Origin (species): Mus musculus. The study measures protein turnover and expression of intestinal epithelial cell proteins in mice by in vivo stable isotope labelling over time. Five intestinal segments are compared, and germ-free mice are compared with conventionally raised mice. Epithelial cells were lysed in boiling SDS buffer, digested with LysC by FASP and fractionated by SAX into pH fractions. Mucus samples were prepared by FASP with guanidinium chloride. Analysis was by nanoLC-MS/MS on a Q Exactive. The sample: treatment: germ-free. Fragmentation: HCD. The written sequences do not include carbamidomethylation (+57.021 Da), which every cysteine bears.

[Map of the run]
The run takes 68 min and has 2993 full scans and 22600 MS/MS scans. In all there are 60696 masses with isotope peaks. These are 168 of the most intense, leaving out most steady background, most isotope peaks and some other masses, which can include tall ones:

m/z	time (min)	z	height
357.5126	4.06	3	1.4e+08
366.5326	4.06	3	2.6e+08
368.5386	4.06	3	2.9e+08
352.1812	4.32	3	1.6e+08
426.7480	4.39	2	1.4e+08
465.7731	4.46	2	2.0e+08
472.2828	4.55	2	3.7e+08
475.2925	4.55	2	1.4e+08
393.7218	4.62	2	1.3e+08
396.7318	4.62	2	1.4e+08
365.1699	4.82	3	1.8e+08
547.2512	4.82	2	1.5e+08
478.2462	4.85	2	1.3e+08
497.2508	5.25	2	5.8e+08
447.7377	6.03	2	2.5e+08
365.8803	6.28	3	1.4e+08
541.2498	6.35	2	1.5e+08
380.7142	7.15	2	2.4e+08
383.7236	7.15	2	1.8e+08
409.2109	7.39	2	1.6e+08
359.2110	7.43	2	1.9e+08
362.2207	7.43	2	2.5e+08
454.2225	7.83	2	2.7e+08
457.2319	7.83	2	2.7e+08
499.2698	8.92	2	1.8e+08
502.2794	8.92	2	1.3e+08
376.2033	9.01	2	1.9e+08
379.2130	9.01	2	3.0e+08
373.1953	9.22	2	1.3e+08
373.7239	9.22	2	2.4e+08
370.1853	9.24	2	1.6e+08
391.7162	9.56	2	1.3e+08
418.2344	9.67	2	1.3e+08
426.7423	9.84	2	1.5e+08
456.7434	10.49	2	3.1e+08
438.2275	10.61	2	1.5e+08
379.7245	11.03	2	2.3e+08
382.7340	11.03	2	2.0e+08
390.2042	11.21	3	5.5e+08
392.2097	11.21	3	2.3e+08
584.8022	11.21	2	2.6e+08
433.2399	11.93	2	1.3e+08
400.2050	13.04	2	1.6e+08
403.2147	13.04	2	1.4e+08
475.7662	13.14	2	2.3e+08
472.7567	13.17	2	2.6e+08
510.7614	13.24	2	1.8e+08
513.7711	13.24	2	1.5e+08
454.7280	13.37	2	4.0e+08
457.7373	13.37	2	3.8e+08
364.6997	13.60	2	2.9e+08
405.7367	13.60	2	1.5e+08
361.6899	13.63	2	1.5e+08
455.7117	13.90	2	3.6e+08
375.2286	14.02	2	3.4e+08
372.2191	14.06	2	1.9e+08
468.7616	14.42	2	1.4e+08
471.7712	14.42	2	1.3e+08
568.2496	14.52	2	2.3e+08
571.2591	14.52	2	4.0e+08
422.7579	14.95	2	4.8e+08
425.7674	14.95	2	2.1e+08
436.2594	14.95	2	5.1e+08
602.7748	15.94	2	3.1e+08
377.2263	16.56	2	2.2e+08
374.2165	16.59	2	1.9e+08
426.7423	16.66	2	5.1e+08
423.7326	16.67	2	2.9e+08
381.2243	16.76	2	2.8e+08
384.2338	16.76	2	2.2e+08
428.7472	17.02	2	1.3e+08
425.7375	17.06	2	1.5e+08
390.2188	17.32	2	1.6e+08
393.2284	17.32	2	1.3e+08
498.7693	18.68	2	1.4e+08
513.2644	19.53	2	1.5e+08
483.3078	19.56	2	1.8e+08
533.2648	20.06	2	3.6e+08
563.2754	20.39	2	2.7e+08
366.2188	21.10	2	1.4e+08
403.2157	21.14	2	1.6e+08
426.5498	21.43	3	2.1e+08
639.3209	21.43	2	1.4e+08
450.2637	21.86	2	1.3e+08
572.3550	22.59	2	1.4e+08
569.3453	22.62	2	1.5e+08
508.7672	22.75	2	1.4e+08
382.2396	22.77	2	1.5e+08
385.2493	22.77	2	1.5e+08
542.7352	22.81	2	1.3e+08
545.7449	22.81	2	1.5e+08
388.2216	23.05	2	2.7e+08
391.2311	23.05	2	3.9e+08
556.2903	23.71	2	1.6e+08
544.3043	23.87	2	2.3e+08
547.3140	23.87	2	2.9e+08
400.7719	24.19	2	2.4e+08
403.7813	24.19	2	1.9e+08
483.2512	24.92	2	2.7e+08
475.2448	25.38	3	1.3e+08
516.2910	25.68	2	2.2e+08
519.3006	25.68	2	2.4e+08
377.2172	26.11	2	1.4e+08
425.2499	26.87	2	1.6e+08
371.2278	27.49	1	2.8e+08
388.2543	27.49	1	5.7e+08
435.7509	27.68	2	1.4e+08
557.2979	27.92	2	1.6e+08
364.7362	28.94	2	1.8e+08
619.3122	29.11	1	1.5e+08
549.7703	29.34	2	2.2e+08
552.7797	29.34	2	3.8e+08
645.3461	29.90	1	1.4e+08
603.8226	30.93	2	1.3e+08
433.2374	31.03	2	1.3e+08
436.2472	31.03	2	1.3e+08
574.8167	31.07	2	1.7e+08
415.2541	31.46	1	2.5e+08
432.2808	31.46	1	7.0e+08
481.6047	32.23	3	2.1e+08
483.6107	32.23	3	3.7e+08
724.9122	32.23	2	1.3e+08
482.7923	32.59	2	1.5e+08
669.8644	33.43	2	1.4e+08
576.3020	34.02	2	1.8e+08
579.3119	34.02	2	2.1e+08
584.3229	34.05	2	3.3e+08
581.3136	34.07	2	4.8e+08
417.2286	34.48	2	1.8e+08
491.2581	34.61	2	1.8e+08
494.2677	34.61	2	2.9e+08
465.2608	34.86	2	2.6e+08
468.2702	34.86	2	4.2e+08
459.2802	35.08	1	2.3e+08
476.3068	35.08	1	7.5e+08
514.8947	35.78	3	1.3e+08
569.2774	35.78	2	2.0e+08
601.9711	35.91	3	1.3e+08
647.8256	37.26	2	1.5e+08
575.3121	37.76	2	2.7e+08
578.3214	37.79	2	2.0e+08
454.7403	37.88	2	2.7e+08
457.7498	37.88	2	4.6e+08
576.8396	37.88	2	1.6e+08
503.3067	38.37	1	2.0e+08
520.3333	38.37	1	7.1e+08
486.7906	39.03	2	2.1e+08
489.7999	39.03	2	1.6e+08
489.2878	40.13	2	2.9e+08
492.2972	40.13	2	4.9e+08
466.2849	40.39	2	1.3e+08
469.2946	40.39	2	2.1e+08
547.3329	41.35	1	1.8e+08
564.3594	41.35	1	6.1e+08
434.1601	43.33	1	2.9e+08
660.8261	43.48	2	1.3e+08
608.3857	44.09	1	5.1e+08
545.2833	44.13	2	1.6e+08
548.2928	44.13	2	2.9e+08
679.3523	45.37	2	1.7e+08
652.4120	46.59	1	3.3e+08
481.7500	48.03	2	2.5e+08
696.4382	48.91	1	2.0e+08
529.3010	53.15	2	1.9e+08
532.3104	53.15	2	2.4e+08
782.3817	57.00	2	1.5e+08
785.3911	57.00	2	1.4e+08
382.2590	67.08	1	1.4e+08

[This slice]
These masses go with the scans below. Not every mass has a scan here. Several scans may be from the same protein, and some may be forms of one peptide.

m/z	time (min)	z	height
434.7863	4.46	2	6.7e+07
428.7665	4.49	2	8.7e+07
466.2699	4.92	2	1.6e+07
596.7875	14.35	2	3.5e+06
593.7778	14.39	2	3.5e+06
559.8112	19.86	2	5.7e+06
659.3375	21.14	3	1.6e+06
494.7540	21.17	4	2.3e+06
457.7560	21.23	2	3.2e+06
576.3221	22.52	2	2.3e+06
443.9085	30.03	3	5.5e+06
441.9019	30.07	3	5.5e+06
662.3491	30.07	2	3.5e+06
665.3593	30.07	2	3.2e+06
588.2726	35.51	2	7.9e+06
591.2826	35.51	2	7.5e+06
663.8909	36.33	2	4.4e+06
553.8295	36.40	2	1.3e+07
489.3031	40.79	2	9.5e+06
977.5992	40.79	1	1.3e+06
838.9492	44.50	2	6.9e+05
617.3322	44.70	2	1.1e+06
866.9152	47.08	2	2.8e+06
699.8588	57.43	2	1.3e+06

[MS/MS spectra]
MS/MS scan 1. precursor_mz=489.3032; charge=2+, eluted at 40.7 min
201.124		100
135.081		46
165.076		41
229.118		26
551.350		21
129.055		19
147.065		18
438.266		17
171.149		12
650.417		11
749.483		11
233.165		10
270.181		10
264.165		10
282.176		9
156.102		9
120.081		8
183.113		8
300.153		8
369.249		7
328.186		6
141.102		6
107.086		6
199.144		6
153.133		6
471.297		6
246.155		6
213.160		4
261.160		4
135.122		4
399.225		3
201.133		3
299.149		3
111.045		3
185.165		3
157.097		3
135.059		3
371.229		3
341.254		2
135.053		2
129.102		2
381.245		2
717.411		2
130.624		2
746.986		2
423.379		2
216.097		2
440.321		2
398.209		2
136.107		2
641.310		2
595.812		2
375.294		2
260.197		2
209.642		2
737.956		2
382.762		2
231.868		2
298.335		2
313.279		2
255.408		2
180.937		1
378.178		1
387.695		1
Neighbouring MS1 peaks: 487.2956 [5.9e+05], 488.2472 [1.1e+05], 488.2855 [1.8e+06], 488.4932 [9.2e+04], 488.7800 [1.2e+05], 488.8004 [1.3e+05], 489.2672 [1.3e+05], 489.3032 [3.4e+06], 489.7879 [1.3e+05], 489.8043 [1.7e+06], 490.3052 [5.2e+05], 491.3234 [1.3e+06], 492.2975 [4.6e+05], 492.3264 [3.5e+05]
Ion assignments: y1 +K[Label:13C(6)] = 153.133, y2 +E = 282.176, y3 +V = 381.245, y4 +G = 438.266, y5 +L = 551.350, y6 +V = 650.417, y7 +V = 749.483, b2 +DI = 229.118, b3 +V = 328.186, y1-H2O = 135.122, y1-NH3 = 136.107, y2-H2O = 264.165, a2 = 201.124, internal GV-CO = 129.102, internal GV = 157.097, internal VV-CO = 171.149, internal IV-CO = 185.165, internal VV = 199.144, internal IV = 213.160, internal VLG = 270.181, internal VVLG = 369.249, internal LGVE = 399.225
Ranked matches:
1) DIVVLGVEK[Label:13C(6)]: confident

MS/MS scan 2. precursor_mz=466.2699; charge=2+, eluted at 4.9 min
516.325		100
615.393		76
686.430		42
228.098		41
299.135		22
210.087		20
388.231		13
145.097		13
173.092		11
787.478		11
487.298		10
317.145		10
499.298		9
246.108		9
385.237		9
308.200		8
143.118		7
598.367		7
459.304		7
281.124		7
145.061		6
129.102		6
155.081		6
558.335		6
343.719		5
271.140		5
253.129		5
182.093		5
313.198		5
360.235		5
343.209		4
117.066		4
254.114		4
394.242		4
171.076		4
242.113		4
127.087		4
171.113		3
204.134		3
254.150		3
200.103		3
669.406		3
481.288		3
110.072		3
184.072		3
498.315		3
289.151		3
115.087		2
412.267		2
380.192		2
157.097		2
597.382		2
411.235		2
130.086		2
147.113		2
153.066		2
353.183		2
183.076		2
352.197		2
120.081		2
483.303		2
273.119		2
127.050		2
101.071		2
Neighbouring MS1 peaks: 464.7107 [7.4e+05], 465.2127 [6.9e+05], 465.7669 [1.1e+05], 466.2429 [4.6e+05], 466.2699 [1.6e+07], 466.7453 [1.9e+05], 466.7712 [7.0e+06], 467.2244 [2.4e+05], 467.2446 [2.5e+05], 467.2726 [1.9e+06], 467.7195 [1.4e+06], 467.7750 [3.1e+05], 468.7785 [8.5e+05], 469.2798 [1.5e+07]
Ion assignments: y1 +K = 147.113, y2 +G = 204.134, y3 +R = 360.235, y4 +V = 459.304, y5 +G = 516.325, y6 +V = 615.393, y6^2+ = 308.200, y7 +A = 686.430, y7^2+ = 343.719, y8 +T = 787.478, y8^2+ = 394.242, b2 +GS = 145.061, b3 +T = 246.108, b4 +A = 317.145, y1-H2O = 129.102, y1-NH3 = 130.086, y3-NH3 = 343.209, y5-NH3 = 499.298, y6-NH3 = 598.367, y7-NH3 = 669.406, y8-H2O^2+ = 385.237, b2-H2O = 127.050, b3-H2O = 228.098, b4-H2O = 299.135, a2 = 117.066, a4 = 289.151, internal AV-CO = 143.118, internal TA-CO = 145.097, internal TA-H2O = 155.081, internal VG = 157.097, internal AV = 171.113, internal TA = 173.092, internal GVR = 313.198, internal VGVR = 412.267
Ranked matches:
1) GSTAVGVRGK: confident

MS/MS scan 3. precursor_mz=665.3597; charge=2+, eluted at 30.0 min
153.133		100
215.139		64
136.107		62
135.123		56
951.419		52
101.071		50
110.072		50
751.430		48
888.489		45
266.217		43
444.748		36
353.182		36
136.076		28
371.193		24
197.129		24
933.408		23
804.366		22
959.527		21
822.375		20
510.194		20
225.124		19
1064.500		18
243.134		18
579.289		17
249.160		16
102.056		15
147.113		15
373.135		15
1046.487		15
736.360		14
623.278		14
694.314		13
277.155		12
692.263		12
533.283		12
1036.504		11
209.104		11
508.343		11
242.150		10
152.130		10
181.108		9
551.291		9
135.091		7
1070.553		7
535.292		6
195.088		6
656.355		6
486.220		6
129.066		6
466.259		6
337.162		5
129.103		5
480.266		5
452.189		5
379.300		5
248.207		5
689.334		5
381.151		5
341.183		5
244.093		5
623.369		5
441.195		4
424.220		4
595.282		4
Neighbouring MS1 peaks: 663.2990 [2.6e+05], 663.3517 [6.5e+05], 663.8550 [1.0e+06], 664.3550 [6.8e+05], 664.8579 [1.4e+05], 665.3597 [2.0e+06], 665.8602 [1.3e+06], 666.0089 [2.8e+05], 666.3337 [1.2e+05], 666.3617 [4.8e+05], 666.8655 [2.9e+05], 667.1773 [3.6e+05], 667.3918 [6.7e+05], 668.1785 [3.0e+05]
Ion assignments: y1 +K[Label:13C(6)] = 153.133, y2 +L = 266.217, y3 +L = 379.300, y4 +E = 508.343, y5 +D = 623.369, y7 +GA = 751.430, y8 +H = 888.489, y8^2+ = 444.748, y9 +A = 959.527, y9^2+ = 480.266, b2 +EL = 243.134, b3 +Q = 371.193, b5 +AH = 579.289, b8 +GAD = 822.375, b9 +E = 951.419, b10 +L = 1064.500, y1-H2O = 135.123, y1-NH3 = 136.107, y2-H2O = 248.207, y10-NH3 = 1070.553, y10-H2O^2+ = 535.292, b2-H2O = 225.124, b3-H2O = 353.182, b4-H2O = 424.220, b7-H2O = 689.334, b8-H2O = 804.366, b9-H2O = 933.408, b10-H2O = 1046.487, a1 = 102.056, a2 = 215.139, a5 = 551.291, a10 = 1036.504, precursor-H2O^2+ = 656.355, internal GA = 129.066, internal AH-CO = 181.108, internal HG = 195.088, internal AH = 209.104, internal LQ = 242.150, internal GAD = 244.093, internal QAH = 337.162, internal GADE = 373.135, internal HGAD = 381.151, immonium Q = 101.071, immonium H = 110.072
Ranked matches:
1) ELQAHGADELLK[Label:13C(6)]: confident

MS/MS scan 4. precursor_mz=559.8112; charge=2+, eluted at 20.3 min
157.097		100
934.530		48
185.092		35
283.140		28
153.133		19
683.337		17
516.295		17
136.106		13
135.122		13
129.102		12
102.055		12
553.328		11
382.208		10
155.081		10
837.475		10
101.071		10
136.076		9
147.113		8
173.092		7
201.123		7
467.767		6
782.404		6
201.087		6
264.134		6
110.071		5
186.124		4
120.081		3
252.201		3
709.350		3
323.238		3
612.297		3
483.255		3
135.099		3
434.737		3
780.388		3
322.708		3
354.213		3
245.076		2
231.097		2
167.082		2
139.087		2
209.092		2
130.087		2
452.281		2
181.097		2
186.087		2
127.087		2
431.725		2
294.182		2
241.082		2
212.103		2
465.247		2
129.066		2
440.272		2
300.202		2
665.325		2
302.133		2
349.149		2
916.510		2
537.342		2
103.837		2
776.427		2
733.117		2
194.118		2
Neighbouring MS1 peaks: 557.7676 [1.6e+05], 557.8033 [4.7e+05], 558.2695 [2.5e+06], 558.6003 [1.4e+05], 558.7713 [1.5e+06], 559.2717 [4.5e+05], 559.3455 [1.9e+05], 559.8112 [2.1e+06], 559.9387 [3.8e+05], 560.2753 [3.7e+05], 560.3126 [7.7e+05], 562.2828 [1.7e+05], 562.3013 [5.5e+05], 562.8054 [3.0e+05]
Ion assignments: y1 +K[Label:13C(6)] = 153.133, y2 +V = 252.201, y3 +A = 323.238, y4 +E = 452.281, y5 +T = 553.328, y8 +GQV = 837.475, y9 +P = 934.530, y9^2+ = 467.767, y10^2+ +P = 516.295, b2 +SP = 185.092, y1-H2O = 135.122, y1-NH3 = 136.106, b2-H2O = 167.082, b3-H2O = 264.134, a2 = 157.097, internal PG-CO = 127.087, internal PG = 155.081, internal EA-CO = 173.092, internal GQ = 186.087, internal EA = 201.087, internal VT = 201.123, internal TE = 231.097, internal PGQ = 283.140, internal TEA = 302.133, internal PGQV = 382.208, internal PGQVT = 483.255, internal PGQVTE = 612.297, immonium Q = 101.071, immonium E = 102.055
Ranked matches:
1) SPPGQVTEAVK[Label:13C(6)]: confident

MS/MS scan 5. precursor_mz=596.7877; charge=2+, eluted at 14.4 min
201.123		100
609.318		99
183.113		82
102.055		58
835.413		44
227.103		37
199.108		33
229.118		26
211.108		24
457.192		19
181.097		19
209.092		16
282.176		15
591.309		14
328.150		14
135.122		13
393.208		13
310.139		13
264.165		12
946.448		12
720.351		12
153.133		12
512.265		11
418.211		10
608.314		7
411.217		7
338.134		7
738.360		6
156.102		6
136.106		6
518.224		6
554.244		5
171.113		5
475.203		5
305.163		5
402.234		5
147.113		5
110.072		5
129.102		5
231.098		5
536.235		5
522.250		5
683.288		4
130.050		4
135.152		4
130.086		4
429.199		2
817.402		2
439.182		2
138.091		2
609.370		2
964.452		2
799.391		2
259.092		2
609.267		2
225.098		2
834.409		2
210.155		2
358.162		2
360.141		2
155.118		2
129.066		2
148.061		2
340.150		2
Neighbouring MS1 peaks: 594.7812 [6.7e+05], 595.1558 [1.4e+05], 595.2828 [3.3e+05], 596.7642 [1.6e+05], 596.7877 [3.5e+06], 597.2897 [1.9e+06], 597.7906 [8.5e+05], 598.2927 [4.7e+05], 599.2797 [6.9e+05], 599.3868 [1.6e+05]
Ion assignments: y1 +K[Label:13C(6)] = 153.133, y2 +E = 282.176, y3 +E = 411.217, y4 +T = 512.265, y5 +P = 609.318, y5^2+ = 305.163, y6 +E = 738.360, y7 +P = 835.413, y7^2+ = 418.211, y8 +E = 964.452, b2 +EV = 229.118, b3 +E = 358.162, y1-H2O = 135.122, y1-NH3 = 136.106, y2-H2O = 264.165, y3-H2O = 393.208, y5-H2O = 591.309, y6-H2O = 720.351, y7-H2O = 817.402, y8-H2O = 946.448, b2-H2O = 211.108, b3-H2O = 340.150, a1 = 102.055, a2 = 201.123, internal PT-CO = 171.113, internal PT-H2O = 181.097, internal PT = 199.108, internal EP-H2O = 209.092, internal EP = 227.103, internal TE = 231.098, internal EE = 259.092, internal EPT-H2O = 310.139, internal EPT = 328.150, internal TEE = 360.141, internal EPTE = 457.192, internal PEPTE = 554.244, internal PEPTEE = 683.288
Ranked matches:
1) EVEPEPTEEK[Label:13C(6)]: confident

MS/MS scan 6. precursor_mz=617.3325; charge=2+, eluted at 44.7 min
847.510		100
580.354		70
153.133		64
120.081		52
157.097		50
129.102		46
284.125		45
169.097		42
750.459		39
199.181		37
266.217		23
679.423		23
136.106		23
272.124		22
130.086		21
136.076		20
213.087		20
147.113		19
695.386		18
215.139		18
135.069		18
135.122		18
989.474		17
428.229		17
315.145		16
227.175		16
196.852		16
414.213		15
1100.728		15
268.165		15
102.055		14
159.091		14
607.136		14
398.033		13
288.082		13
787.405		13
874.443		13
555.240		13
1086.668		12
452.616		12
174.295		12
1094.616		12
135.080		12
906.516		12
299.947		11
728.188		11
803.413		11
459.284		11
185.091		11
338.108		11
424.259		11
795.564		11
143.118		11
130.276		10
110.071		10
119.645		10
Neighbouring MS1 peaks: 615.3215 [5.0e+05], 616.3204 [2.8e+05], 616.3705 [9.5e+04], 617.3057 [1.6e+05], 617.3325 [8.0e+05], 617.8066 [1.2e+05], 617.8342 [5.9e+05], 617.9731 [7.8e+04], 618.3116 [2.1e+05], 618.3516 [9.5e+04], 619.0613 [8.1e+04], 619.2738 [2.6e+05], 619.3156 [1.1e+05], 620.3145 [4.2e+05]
Ion assignments: y1 +K[Label:13C(6)] = 153.133, y2 +L = 266.217, y4 +WQ = 580.354, y5 +V = 679.423, y6 +A = 750.459, y7 +P = 847.510, y7^2+ = 424.259, b2 +VG = 157.097, b3 +D = 272.124, b6 +DPA = 555.240, y1-H2O = 135.122, y1-NH3 = 136.106, a2 = 129.102, internal PA = 169.097, internal DP-CO = 185.091, internal DP = 213.087, internal PAV = 268.165, internal DPA = 284.125, internal GDD = 288.082, internal WQ = 315.145, internal VWQ = 414.213, internal WQL = 428.229, internal PAVWQL = 695.386, immonium W = 159.091
Ranked matches:
1) VGDDPAVWQLK[Label:13C(6)]: confident

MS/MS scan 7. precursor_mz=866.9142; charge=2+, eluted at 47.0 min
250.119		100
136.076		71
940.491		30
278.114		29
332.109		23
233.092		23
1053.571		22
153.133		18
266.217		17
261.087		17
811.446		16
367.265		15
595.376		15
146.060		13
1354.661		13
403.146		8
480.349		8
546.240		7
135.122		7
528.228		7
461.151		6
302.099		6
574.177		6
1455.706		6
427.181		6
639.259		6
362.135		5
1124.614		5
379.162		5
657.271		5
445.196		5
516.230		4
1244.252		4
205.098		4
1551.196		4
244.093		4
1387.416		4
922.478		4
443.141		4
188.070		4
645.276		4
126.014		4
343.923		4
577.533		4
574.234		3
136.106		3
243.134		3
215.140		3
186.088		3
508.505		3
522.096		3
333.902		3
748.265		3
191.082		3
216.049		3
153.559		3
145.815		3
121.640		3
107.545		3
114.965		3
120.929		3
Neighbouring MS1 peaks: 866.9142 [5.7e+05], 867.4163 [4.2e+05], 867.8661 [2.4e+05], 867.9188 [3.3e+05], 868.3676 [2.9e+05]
Ion assignments: y1 +K[Label:13C(6)] = 153.133, y2 +I = 266.217, y3 +T = 367.265, y4 +L = 480.349, y5 +D = 595.376, y7 +TD = 811.446, y8 +E = 940.491, y9 +I = 1053.571, y10 +A = 1124.614, y12 +DD = 1354.661, y13 +T = 1455.706, b2 +NY = 278.114, b3 +T = 379.162, y1-H2O = 135.122, y1-NH3 = 136.106, y8-H2O = 922.478, b2-NH3 = 261.087, b3-NH3 = 362.135, a2 = 250.119, internal LT = 215.140, internal IE = 243.134, internal DDA = 302.099, internal TDD = 332.109, internal TDDA = 403.146, internal TDDL = 445.196, internal ETDD = 461.151, immonium Y = 136.076
Ranked matches:
1) NYTDDAIETDDLTIK[Label:13C(6)]: confident

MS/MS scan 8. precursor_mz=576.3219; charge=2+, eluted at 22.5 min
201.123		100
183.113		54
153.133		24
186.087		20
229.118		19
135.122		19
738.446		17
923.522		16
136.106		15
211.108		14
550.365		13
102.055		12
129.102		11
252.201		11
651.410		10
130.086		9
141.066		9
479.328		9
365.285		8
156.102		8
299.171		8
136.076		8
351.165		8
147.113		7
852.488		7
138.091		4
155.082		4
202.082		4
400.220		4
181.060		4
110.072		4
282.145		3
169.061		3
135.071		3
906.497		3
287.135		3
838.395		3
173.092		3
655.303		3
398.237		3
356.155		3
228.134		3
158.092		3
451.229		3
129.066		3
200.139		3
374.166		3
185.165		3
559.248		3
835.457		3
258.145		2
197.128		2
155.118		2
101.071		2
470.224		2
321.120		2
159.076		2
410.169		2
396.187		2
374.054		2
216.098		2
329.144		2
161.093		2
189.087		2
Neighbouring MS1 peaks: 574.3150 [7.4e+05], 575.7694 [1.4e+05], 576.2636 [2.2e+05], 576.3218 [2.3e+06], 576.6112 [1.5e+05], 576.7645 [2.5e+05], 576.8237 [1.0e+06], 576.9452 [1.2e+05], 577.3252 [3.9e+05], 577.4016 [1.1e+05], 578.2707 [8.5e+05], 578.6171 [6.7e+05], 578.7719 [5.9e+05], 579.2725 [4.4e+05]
Ion assignments: y1 +K[Label:13C(6)] = 153.133, y2 +V = 252.201, y3 +L = 365.285, y4 +N = 479.328, y5 +A = 550.365, y6 +T = 651.410, y7 +S = 738.446, y8 +N = 852.488, y9 +A = 923.522, b2 +EV = 229.118, y1-H2O = 135.122, y1-NH3 = 136.106, y8-NH3 = 835.457, y9-NH3 = 906.497, b2-H2O = 211.108, b3-H2O = 282.145, b4-H2O = 396.187, b7-H2O = 655.303, a1 = 102.055, a2 = 201.123, internal TA-H2O = 155.082, internal AN-CO = 158.092, internal ST-CO = 161.093, internal TA = 173.092, internal AN = 186.087, internal ST = 189.087, internal NL-CO = 200.139, internal NS = 202.082, internal NL = 228.134, internal TAN = 287.135, internal ANL = 299.171, internal ANST = 374.166, internal ANLV = 398.237, internal TANL = 400.220
Ranked matches:
1) EVANSTANLVK[Label:13C(6)]: confident

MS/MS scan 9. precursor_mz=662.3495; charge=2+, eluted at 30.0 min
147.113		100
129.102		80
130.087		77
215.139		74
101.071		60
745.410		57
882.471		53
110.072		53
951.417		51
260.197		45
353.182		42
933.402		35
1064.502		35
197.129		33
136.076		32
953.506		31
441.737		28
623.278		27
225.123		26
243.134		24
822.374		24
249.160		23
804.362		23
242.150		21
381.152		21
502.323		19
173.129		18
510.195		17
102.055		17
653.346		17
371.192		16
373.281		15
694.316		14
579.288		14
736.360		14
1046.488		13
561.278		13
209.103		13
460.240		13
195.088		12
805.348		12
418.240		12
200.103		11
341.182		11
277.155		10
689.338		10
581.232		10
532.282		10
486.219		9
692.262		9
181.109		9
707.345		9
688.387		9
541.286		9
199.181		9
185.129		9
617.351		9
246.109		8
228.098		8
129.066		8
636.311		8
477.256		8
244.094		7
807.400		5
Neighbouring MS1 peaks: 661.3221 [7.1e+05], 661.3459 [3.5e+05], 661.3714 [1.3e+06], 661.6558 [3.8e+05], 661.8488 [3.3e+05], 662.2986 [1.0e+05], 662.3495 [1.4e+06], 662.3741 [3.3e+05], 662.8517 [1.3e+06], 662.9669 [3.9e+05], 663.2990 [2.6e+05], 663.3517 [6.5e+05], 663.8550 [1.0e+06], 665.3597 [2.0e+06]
Relative to scan 3, the neutral mass is about 6.02 Da lighter. Shared peaks include that scan's b2, b3, b5, b8, b9 and b10. Shifted by that mass: scan 3's y1 to 147.113, y2 to 260.197, y3 to 373.281, y4 to 502.323, y5 to 617.351.
Ion assignments: y1 +K = 147.113, y2 +L = 260.197, y3 +L = 373.281, y4 +E = 502.323, y5 +D = 617.351, y6 +A = 688.387, y7 +G = 745.410, y8 +H = 882.471, y8^2+ = 441.737, y9 +A = 953.506, y9^2+ = 477.256, y10^2+ +Q = 541.286, b2 +EL = 243.134, b3 +Q = 371.192, b5 +AH = 579.288, b6 +G = 636.311, b7 +A = 707.345, b8 +D = 822.374, b9 +E = 951.417, b10 +L = 1064.502, y1-H2O = 129.102, y1-NH3 = 130.087, y10-H2O^2+ = 532.282, b2-H2O = 225.123, b3-H2O = 353.182, b5-H2O = 561.278, b7-H2O = 689.338, b8-H2O = 804.362, b8-NH3 = 805.348, b9-H2O = 933.402, b10-H2O = 1046.488, a1 = 102.055, a2 = 215.139, precursor-H2O^2+ = 653.346, internal GA = 129.066, internal AH-CO = 181.109, internal HG = 195.088, internal QA = 200.103, internal AH = 209.103, internal LQ = 242.150, internal GAD = 244.094, internal HGAD = 381.152, immonium Q = 101.071, immonium H = 110.072
Ranked matches:
1) ELQAHGADELLK: confident

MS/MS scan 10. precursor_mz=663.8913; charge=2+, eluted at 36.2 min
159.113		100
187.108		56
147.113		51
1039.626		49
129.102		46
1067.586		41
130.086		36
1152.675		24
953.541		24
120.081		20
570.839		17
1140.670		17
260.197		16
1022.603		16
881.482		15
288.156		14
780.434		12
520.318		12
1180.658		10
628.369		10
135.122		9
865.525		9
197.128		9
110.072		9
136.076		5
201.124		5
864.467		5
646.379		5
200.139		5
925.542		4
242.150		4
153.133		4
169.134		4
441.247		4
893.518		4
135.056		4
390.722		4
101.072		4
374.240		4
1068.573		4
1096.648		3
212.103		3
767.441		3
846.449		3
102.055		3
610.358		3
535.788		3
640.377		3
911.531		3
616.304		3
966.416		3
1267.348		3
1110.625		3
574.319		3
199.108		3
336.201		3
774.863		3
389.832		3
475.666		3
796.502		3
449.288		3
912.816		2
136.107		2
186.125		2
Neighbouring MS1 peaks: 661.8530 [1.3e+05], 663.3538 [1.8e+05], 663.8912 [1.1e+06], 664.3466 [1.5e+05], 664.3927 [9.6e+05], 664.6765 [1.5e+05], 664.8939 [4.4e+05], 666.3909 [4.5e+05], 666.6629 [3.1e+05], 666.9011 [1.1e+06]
Ion assignments: y1 +K = 147.113, y2 +L = 260.197, y3 +N = 374.240, y5 +AE = 574.319, y9 = 1039.626, y9^2+ = 520.318, y10 +T = 1140.670, y10^2+ = 570.839, b2 +SV = 187.108, b3 +T = 288.156, b6 +PVR = 640.377, b9 +IAE = 953.541, b10 +N = 1067.586, b11 +L = 1180.658, y1-H2O = 129.102, y1-NH3 = 130.086, y8-NH3 = 925.542, y9-NH3 = 1022.603, a2 = 159.113, a11 = 1152.675, internal PV-CO = 169.134, internal PV = 197.128, internal TP = 199.108, internal VT = 201.124, immonium E = 102.055
Ranked matches:
1) SVTPVRIAENLK: confident

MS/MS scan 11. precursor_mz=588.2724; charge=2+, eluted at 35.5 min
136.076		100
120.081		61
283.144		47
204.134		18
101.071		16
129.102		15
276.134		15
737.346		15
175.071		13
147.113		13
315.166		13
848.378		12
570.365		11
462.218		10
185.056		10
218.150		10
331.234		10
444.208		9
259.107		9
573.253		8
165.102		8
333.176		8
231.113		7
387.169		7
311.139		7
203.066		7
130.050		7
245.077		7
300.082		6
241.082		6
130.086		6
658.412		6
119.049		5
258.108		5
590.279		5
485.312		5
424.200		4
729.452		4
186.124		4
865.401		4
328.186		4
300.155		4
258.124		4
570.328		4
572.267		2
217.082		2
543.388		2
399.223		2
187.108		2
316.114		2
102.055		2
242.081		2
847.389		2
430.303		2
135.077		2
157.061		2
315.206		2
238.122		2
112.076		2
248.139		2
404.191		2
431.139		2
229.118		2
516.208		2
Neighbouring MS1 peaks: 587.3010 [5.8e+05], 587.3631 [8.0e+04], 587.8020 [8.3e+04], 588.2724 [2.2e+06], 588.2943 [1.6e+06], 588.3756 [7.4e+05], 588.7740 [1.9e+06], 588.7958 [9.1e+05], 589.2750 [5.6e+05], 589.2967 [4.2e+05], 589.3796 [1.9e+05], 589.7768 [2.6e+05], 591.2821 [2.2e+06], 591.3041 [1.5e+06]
Ion assignments: y1 +K = 147.113, y2 +G = 204.134, y3 +E = 333.176, y4 +E = 462.218, y5 +Q = 590.279, y6 +F = 737.346, y7 +Q = 865.401, b2 +YF = 311.139, y1-H2O = 129.102, y1-NH3 = 130.086, y2-H2O = 186.124, y2-NH3 = 187.108, y3-H2O = 315.166, y4-H2O = 444.208, y5-H2O = 572.267, y5-NH3 = 573.253, y7-H2O = 847.389, y7-NH3 = 848.378, y7-H2O^2+ = 424.200, a2 = 283.144, internal FQ-CO = 248.139, internal QE = 258.108, internal FQ = 276.134, internal EEG = 316.114, internal QFQ = 404.191, immonium Q = 101.071, immonium E = 102.055, immonium F = 120.081, immonium Y = 136.076
Ranked matches:
1) YFQFQEEGK: confident

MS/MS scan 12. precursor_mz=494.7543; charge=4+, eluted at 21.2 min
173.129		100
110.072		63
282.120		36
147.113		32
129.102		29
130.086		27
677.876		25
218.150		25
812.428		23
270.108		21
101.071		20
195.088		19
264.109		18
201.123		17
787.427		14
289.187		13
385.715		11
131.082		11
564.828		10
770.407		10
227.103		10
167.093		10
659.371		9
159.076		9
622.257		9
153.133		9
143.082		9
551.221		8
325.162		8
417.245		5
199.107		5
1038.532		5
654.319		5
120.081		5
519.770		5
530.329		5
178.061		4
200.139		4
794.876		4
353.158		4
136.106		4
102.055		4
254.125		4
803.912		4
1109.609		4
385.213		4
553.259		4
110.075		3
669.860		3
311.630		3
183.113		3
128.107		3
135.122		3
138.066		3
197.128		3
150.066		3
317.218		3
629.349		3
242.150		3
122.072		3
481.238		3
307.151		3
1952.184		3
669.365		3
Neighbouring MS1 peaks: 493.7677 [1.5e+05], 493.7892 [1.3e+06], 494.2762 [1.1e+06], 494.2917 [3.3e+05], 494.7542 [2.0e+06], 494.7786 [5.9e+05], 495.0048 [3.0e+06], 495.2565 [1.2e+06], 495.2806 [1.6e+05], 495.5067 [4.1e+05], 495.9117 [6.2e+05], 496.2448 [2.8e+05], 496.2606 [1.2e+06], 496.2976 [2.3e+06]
Ion assignments: y1 +K = 147.113, y2 +A = 218.150, y3 +V = 317.218, y10^2+ = 564.828, y11^2+ +E = 629.349, y12^2+ +P = 677.876, y15^2+ +PGD = 812.428, b2 +AS = 159.076, b4 +GH = 353.158, b7 +PGD = 622.257, b7^2+ = 311.630, y1-H2O = 129.102, y1-NH3 = 130.086, y2-H2O = 200.139, y2-NH3 = 201.123, y12-NH3^2+ = 669.365, y15-NH3^2+ = 803.912, a2 = 131.082, a4 = 325.162, internal SGH-H2O = 264.109, internal PGD = 270.108, internal SGH = 282.120, immonium Q = 101.071, immonium E = 102.055, immonium H = 110.072
Ranked matches:
1) ASGHPGDPESQQRLAQVAK: probable

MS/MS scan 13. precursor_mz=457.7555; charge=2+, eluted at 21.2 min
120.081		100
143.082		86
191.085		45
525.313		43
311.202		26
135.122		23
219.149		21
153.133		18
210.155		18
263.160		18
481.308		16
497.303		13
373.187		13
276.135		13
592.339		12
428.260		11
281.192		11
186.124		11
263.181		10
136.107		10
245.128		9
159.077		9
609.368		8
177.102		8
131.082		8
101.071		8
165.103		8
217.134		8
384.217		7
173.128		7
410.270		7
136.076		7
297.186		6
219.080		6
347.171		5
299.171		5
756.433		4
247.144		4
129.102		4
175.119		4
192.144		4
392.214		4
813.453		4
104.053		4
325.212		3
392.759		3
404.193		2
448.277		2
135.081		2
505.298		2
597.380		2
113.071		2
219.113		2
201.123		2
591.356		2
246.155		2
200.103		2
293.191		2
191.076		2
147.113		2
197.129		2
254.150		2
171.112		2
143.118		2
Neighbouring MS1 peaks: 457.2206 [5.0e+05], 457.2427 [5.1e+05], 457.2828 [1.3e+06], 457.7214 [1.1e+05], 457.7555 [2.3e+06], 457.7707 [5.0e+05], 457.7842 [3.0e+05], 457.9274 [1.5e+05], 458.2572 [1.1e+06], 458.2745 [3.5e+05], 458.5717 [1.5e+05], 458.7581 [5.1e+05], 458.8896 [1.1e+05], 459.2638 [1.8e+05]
Ion assignments: y1 +K[Label:13C(6)] = 153.133, y2 +G = 210.155, y3 +T = 311.202, y4 +V = 410.270, y5 +A = 481.308, y6 +Q = 609.368, y7 +F = 756.433, y8 +G = 813.453, b2 +TG = 159.077, y1-H2O = 135.122, y1-NH3 = 136.107, y2-H2O = 192.144, y3-H2O = 293.191, y4-NH3^2+ = 197.129, y6-H2O = 591.356, y6-NH3 = 592.339, a2 = 131.082, internal QAV = 299.171, internal FQA = 347.171, internal GFQA = 404.193, immonium Q = 101.071, immonium F = 120.081
Ranked matches:
1) TGFQAVTGK[Label:13C(6)]: confident

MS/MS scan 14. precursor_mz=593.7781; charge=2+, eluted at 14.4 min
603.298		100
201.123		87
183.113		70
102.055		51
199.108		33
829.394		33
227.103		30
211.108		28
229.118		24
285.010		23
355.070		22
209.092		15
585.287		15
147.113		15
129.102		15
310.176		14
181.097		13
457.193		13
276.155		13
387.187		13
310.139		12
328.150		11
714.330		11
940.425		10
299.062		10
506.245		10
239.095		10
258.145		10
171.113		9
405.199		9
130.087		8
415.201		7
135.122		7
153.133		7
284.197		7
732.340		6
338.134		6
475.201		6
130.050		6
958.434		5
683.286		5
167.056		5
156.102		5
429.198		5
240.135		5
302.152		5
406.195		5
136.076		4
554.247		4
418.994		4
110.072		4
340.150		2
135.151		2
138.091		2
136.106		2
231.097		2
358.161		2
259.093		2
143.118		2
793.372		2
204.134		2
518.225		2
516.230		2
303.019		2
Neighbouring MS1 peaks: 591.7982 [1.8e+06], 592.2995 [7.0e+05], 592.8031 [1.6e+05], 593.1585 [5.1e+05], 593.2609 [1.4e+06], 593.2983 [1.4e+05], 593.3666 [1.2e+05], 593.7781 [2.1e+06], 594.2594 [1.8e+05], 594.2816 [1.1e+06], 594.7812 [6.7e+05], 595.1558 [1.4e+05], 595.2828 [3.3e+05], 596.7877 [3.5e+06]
Against scan 5, this peptide measures about 6.02 Da lighter. The peaks in common include scan 5's b2 and b3. Moved by the same mass: scan 5's y1 to 147.113, y2 to 276.155, y3 to 405.199, y4 to 506.245, y5 to 603.298.
Ion assignments: y1 +K = 147.113, y2 +E = 276.155, y3 +E = 405.199, y4 +T = 506.245, y5 +P = 603.298, y5^2+ = 302.152, y6 +E = 732.340, y7 +P = 829.394, y7^2+ = 415.201, y8 +E = 958.434, b2 +EV = 229.118, b3 +E = 358.161, y1-H2O = 129.102, y1-NH3 = 130.087, y2-H2O = 258.145, y3-H2O = 387.187, y5-H2O = 585.287, y6-H2O = 714.330, y7-H2O^2+ = 406.195, y8-H2O = 940.425, b2-H2O = 211.108, b3-H2O = 340.150, a1 = 102.055, a2 = 201.123, internal PT-CO = 171.113, internal PT-H2O = 181.097, internal PT = 199.108, internal EP-H2O = 209.092, internal EP = 227.103, internal TE = 231.097, internal EE = 259.093, internal EPT-H2O = 310.139, internal EPT = 328.150, internal EPTE = 457.193, internal PEPTE = 554.247, internal PEPTEE = 683.286
Ranked matches:
1) EVEPEPTEEK: confident

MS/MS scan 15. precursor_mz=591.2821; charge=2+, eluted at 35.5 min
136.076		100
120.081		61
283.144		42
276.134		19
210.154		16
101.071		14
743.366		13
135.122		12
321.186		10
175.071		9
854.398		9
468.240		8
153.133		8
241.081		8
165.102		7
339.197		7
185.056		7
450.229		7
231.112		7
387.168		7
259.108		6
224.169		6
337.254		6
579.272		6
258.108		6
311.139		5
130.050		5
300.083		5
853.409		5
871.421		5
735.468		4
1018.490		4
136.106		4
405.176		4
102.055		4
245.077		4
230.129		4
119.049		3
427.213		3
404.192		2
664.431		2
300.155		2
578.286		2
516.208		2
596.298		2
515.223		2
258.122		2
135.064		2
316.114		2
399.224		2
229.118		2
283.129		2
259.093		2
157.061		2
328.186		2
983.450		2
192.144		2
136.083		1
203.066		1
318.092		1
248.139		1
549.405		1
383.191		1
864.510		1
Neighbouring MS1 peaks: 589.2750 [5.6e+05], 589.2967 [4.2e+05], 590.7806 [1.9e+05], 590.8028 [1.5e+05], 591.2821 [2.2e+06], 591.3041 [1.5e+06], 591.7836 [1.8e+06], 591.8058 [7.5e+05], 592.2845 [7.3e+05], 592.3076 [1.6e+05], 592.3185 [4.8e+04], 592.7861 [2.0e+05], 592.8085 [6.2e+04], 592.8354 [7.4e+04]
Relative to scan 11, the neutral mass is about 6.02 Da heavier. Recurring here: that scan's b2. Moved by the same mass: that scan's y1 to 153.133, y2 to 210.154, y3 to 339.197, y4 to 468.240, y5 to 596.298.
Ion assignments: y1 +K[Label:13C(6)] = 153.133, y2 +G = 210.154, y3 +E = 339.197, y4 +E = 468.240, y5 +Q = 596.298, y6 +F = 743.366, y7 +Q = 871.421, y8 +F = 1018.490, b2 +YF = 311.139, y1-H2O = 135.122, y1-NH3 = 136.106, y2-H2O = 192.144, y3-H2O = 321.186, y4-H2O = 450.229, y5-H2O = 578.286, y5-NH3 = 579.272, y7-H2O = 853.409, y7-NH3 = 854.398, y7-H2O^2+ = 427.213, a2 = 283.144, internal EE-H2O = 241.081, internal FQ-CO = 248.139, internal QE = 258.108, internal EE = 259.093, internal FQ = 276.134, internal EEG = 316.114, internal FQE-H2O = 387.168, internal QFQ = 404.192, internal FQE = 405.176, immonium Q = 101.071, immonium E = 102.055, immonium F = 120.081, immonium Y = 136.076
Ranked matches:
1) YFQFQEEGK[Label:13C(6)]: confident

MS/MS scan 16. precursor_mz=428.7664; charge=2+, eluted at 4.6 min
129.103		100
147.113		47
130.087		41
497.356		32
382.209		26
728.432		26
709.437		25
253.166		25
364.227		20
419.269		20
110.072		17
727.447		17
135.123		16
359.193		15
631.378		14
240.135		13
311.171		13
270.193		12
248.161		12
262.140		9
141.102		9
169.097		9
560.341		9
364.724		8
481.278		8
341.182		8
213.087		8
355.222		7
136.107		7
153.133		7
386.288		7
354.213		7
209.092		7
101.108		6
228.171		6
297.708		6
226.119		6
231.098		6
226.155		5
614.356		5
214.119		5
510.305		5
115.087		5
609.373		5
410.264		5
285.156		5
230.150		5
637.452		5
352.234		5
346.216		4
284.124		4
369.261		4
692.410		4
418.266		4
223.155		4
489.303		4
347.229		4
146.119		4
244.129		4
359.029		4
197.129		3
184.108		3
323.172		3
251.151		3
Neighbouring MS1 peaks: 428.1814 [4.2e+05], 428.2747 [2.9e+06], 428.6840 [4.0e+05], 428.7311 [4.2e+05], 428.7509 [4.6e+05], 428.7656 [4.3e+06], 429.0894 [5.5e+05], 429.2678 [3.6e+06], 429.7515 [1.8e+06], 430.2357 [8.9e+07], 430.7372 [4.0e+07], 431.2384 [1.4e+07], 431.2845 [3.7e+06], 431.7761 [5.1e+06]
Ion assignments: y1 +K = 147.113, y2 +T = 248.161, y3 +V = 347.229, y4 +A = 418.266, y5 +A = 489.303, y6 +A = 560.341, y7 +A = 631.378, y8 +P = 728.432, b2 +KP = 226.155, b6 = 510.305, b7 +V = 609.373, y1-H2O = 129.103, y1-NH3 = 130.087, y2-H2O = 230.150, y7-NH3 = 614.356, b8-H2O = 692.410, a1 = 101.108, internal AAA = 214.119, internal PAA = 240.135, internal AAAA = 285.156, internal PAAA = 311.171, internal PAAAA = 382.209, internal PAAAAV = 481.278
Ranked matches:
1) KPAAAAVTK: confident

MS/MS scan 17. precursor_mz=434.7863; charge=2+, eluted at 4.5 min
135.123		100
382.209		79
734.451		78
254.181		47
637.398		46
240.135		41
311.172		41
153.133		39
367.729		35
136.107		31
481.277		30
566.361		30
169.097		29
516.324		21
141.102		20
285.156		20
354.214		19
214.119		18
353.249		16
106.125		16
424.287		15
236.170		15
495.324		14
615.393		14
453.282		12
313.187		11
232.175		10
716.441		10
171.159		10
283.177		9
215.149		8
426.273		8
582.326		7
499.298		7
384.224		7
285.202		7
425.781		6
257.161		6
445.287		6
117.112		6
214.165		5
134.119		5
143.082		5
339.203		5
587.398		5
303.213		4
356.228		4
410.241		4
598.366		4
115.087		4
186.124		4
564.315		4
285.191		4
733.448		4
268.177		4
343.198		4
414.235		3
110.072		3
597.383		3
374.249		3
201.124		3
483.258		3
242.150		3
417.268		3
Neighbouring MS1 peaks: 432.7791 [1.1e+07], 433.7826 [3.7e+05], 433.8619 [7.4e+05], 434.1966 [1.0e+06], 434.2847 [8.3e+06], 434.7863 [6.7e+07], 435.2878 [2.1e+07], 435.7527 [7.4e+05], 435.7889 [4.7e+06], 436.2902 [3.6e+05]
Ion assignments: y1 +K[Label:13C(6)] = 153.133, y2 +T = 254.181, y3 +V = 353.249, y4 +A = 424.287, y5 +A = 495.324, y6 +A = 566.361, y7 +A = 637.398, y8 +P = 734.451, y8^2+ = 367.729, b2 +K[Label:13C(6)]P = 232.175, b3 +A = 303.213, b4 +A = 374.249, b5 +A = 445.287, b6 +A = 516.324, b7 +V = 615.393, b8 +T = 716.441, y1-H2O = 135.123, y1-NH3 = 136.107, y2-H2O = 236.170, b2-H2O = 214.165, b2-NH3 = 215.149, b3-H2O = 285.202, b6-NH3 = 499.298, b7-H2O = 597.383, b7-NH3 = 598.366, a7 = 587.398, precursor-H2O^2+ = 425.781, precursor-NH3^2+ = 426.273, internal AA-CO = 115.087, internal PA-CO = 141.102, internal AA = 143.082, internal PA = 169.097, internal VT = 201.124, internal AAA = 214.119, internal PAA = 240.135, internal AAV = 242.150, internal AAAA = 285.156, internal PAAA = 311.172, internal AAAV = 313.187, internal AAVT = 343.198, internal PAAAA = 382.209, internal PAAAAV = 481.277
Ranked matches:
1) K[Label:13C(6)]PAAAAVTK[Label:13C(6)]: confident

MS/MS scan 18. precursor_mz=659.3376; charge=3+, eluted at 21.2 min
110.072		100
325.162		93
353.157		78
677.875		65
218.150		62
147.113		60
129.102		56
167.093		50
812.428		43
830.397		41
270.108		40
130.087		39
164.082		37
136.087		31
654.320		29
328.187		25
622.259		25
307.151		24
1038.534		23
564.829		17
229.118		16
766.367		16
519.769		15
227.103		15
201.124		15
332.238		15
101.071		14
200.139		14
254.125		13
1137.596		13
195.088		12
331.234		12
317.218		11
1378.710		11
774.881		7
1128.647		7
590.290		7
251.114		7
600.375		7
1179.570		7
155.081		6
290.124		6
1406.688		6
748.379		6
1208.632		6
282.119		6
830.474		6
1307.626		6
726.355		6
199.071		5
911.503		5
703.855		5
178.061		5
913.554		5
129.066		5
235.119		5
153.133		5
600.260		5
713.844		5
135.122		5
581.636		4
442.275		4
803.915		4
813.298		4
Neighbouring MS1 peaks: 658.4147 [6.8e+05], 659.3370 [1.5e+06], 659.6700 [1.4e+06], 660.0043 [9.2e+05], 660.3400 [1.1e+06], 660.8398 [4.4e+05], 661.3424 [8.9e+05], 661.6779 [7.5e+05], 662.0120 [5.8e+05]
The same neutral mass as scan 12, in a different charge state and at about the same time. The peaks in common include scan 12's b4, b7, y1, y2, y3, y10^2+, y12^2+ and y15^2+.
Ion assignments: y1 +K = 147.113, y2 +A = 218.150, y3 +V = 317.218, y8 = 913.554, y10 +SQ = 1128.647, y10^2+ = 564.829, y12^2+ +PE = 677.875, y15^2+ +PGD = 812.428, b4 = 353.157, b7 +PGD = 622.259, b15^2+ = 766.367, b16^2+ +Q = 830.397, y1-H2O = 129.102, y1-NH3 = 130.087, y2-H2O = 200.139, y2-NH3 = 201.124, y15-NH3^2+ = 803.915, a4 = 325.162, internal PG = 155.081, internal GH-CO = 167.093, internal GH = 195.088, internal PE = 227.103, internal HP = 235.119, internal PGD = 270.108, internal SGH = 282.119, internal PESQQR = 726.355, immonium Q = 101.071, immonium H = 110.072
Ranked matches:
1) ASGHPGDPESQQRLAQVAK: probable

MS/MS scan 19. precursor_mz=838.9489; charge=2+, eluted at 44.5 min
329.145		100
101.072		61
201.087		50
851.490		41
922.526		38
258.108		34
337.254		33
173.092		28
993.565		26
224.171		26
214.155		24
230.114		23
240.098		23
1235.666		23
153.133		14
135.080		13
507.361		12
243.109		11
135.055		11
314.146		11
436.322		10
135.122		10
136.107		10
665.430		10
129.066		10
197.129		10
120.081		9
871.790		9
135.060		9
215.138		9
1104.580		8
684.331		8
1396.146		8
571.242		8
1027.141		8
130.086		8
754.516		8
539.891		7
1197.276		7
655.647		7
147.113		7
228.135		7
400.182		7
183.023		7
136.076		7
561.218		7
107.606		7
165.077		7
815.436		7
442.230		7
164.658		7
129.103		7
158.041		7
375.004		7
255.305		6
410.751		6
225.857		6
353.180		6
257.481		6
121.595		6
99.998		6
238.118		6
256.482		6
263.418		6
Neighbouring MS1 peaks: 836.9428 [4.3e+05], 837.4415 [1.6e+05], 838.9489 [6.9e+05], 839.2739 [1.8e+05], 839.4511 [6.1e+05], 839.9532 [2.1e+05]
Ion assignments: y1 +K[Label:13C(6)] = 153.133, y2 +A = 224.171, y3 +L = 337.254, y4 +V = 436.322, y5 +A = 507.361, y7 +AS = 665.430, y9 +GE = 851.490, y10 +A = 922.526, y11 +A = 993.565, y13 +NQ = 1235.666, b2 +AE = 201.087, b3 +Q = 329.145, b4 +I = 442.230, b6 +NQ = 684.331, y1-H2O = 135.122, y1-NH3 = 136.107, a2 = 173.092, internal AG = 129.066, internal IN = 228.135, internal ASA = 230.114, internal EQ-H2O = 240.098, internal NQ = 243.109, internal EQ = 258.108, internal NQA = 314.146, immonium Q = 101.072
Ranked matches:
1) AEQINQAAGEASAVLAK[Label:13C(6)]: confident

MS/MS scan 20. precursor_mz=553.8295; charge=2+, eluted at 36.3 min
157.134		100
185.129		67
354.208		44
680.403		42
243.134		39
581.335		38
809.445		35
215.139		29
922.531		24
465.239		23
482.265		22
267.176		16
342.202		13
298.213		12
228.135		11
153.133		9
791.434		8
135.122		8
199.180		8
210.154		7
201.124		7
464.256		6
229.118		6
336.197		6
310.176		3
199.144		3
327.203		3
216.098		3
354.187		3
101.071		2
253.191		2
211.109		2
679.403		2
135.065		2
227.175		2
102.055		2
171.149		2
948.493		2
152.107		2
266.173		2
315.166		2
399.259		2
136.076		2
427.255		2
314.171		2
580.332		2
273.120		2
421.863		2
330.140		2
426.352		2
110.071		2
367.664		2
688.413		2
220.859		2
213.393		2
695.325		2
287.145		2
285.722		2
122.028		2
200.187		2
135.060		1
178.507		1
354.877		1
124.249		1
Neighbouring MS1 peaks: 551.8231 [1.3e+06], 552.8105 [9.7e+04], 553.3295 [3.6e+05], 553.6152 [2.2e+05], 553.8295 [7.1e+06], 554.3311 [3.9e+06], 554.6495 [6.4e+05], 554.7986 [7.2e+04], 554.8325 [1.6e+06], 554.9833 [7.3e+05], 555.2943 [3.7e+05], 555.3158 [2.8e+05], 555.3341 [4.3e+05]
Ion assignments: y1 +K[Label:13C(6)] = 153.133, y2 +G = 210.154, y3 +G = 267.176, y4 +S = 354.208, y5 +Q = 482.265, y6 +V = 581.335, y7 +V = 680.403, y8 +E = 809.445, y9 +L = 922.531, b2 +AL = 185.129, b3 +L = 298.213, b4 +E = 427.255, y1-H2O = 135.122, y4-H2O = 336.197, y5-H2O = 464.256, y5-NH3 = 465.239, y8-H2O = 791.434, a2 = 157.134, a4 = 399.259, internal VV-CO = 171.149, internal VV = 199.144, internal LL-CO = 199.180, internal EV-CO = 201.124, internal EV-H2O = 211.109, internal LE-CO = 215.139, internal QS = 216.098, internal LL = 227.175, internal VQ = 228.135, internal EV = 229.118, internal LE = 243.134, internal QSG = 273.120, internal VQS = 315.166, internal VVQ = 327.203, internal QSGG = 330.140, internal LEV = 342.202, immonium Q = 101.071, immonium E = 102.055
Ranked matches:
1) ALLEVVQSGGK[Label:13C(6)]: confident

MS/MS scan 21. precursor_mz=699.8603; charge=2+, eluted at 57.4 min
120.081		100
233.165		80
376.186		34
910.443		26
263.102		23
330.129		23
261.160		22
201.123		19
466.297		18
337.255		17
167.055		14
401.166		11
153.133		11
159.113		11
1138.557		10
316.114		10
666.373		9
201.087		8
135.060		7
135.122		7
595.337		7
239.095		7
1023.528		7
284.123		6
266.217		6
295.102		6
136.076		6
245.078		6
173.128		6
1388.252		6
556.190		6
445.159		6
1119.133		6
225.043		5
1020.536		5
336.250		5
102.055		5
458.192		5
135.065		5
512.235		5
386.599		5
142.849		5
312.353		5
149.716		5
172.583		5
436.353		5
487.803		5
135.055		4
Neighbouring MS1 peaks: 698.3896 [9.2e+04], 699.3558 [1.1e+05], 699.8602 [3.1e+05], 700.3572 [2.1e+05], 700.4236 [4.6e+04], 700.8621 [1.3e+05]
Ion assignments: y1 +K[Label:13C(6)] = 153.133, y2 +I = 266.217, y3 +A = 337.255, y4 +E = 466.297, y5 +E = 595.337, y6 +A = 666.373, y8 +DE = 910.443, y9 +I = 1023.528, y10 +D = 1138.557, b2 +IF = 261.160, b3 +D = 376.186, y1-H2O = 135.122, a2 = 233.165, internal EA = 201.087, internal DE = 245.078, internal FD = 263.102, internal DEA = 316.114, internal EAE = 330.129, internal AEEA = 401.166, internal DEAE = 445.159, immonium E = 102.055, immonium F = 120.081
Ranked matches:
1) IFDIDEAEEAIK[Label:13C(6)]: confident

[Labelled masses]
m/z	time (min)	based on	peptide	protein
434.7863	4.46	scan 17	K[Label:13C(6)]PAAAAVTK[Label:13C(6)]	H1-2
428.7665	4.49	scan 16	KPAAAAVTK	H1-2
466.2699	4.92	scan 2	GSTAVGVRGK	Psma7
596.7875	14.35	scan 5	EVEPEPTEEK[Label:13C(6)]	Eif2s2
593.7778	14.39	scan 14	EVEPEPTEEK	Eif2s2
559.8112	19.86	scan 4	SPPGQVTEAVK[Label:13C(6)]	Akr1b1
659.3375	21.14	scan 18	ASGHPGDPESQQRLAQVAK	Tln1
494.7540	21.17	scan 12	ASGHPGDPESQQRLAQVAK	Tln1
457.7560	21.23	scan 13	TGFQAVTGK[Label:13C(6)]	Eif2s2
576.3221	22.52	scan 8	EVANSTANLVK[Label:13C(6)]	Tln1 (or a close relative)
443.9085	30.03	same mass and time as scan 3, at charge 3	ELQAHGADELLK[Label:13C(6)]	Arpc2
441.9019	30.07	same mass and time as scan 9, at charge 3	ELQAHGADELLK	Arpc2
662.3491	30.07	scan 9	ELQAHGADELLK	Arpc2
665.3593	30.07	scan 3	ELQAHGADELLK[Label:13C(6)]	Arpc2
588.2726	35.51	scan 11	YFQFQEEGK	Arpc2
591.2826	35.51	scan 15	YFQFQEEGK[Label:13C(6)]	Arpc2
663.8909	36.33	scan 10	SVTPVRIAENLK	Akr1b1
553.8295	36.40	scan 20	ALLEVVQSGGK[Label:13C(6)]	Psma7 (or a close relative)
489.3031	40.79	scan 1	DIVVLGVEK[Label:13C(6)]	Psma7
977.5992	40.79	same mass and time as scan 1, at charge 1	DIVVLGVEK[Label:13C(6)]	Psma7
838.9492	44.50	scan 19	AEQINQAAGEASAVLAK[Label:13C(6)]	Stoml2
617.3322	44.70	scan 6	VGDDPAVWQLK[Label:13C(6)]	Tln1
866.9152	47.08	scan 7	NYTDDAIETDDLTIK[Label:13C(6)]	Psma7
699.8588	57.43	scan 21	IFDIDEAEEAIK[Label:13C(6)]	Eif2s2

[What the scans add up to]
- Scans 1, 2, 7 and 20: 4 peptides of Proteasome subunit alpha type-7 (Psma7, Q9Z2U0). These scans cover residues 29-47, 175-189 and 194-204 of its 248 residues. 1 of the peptides could also come from a close relative.
- Scans 3, 9, 11 and 15: 2 peptides of Actin-related protein 2/3 complex subunit 2 (Arpc2, Q9CVB6). These scans cover residues 66-77 and 128-136 of its 300 residues.
- Scans 4 and 10: 2 peptides of Aldo-keto reductase family 1 member B1 (Akr1b1, P45376). These scans cover residues 23-33 and 264-275 of its 316 residues.
- Scans 5, 13, 14 and 21: 3 peptides of Eukaryotic translation initiation factor 2 subunit 2 (Eif2s2, Q99L45). These scans cover residues 43-52, 88-99 and 314-322 of its 331 residues.
- Scans 6, 8, 12 and 18: 3 peptides of Talin-1 (Tln1, P26039). These scans cover residues 1172-1190, 1531-1541 and 2105-2115 of its 2541 residues. 1 of the peptides could also come from a close relative.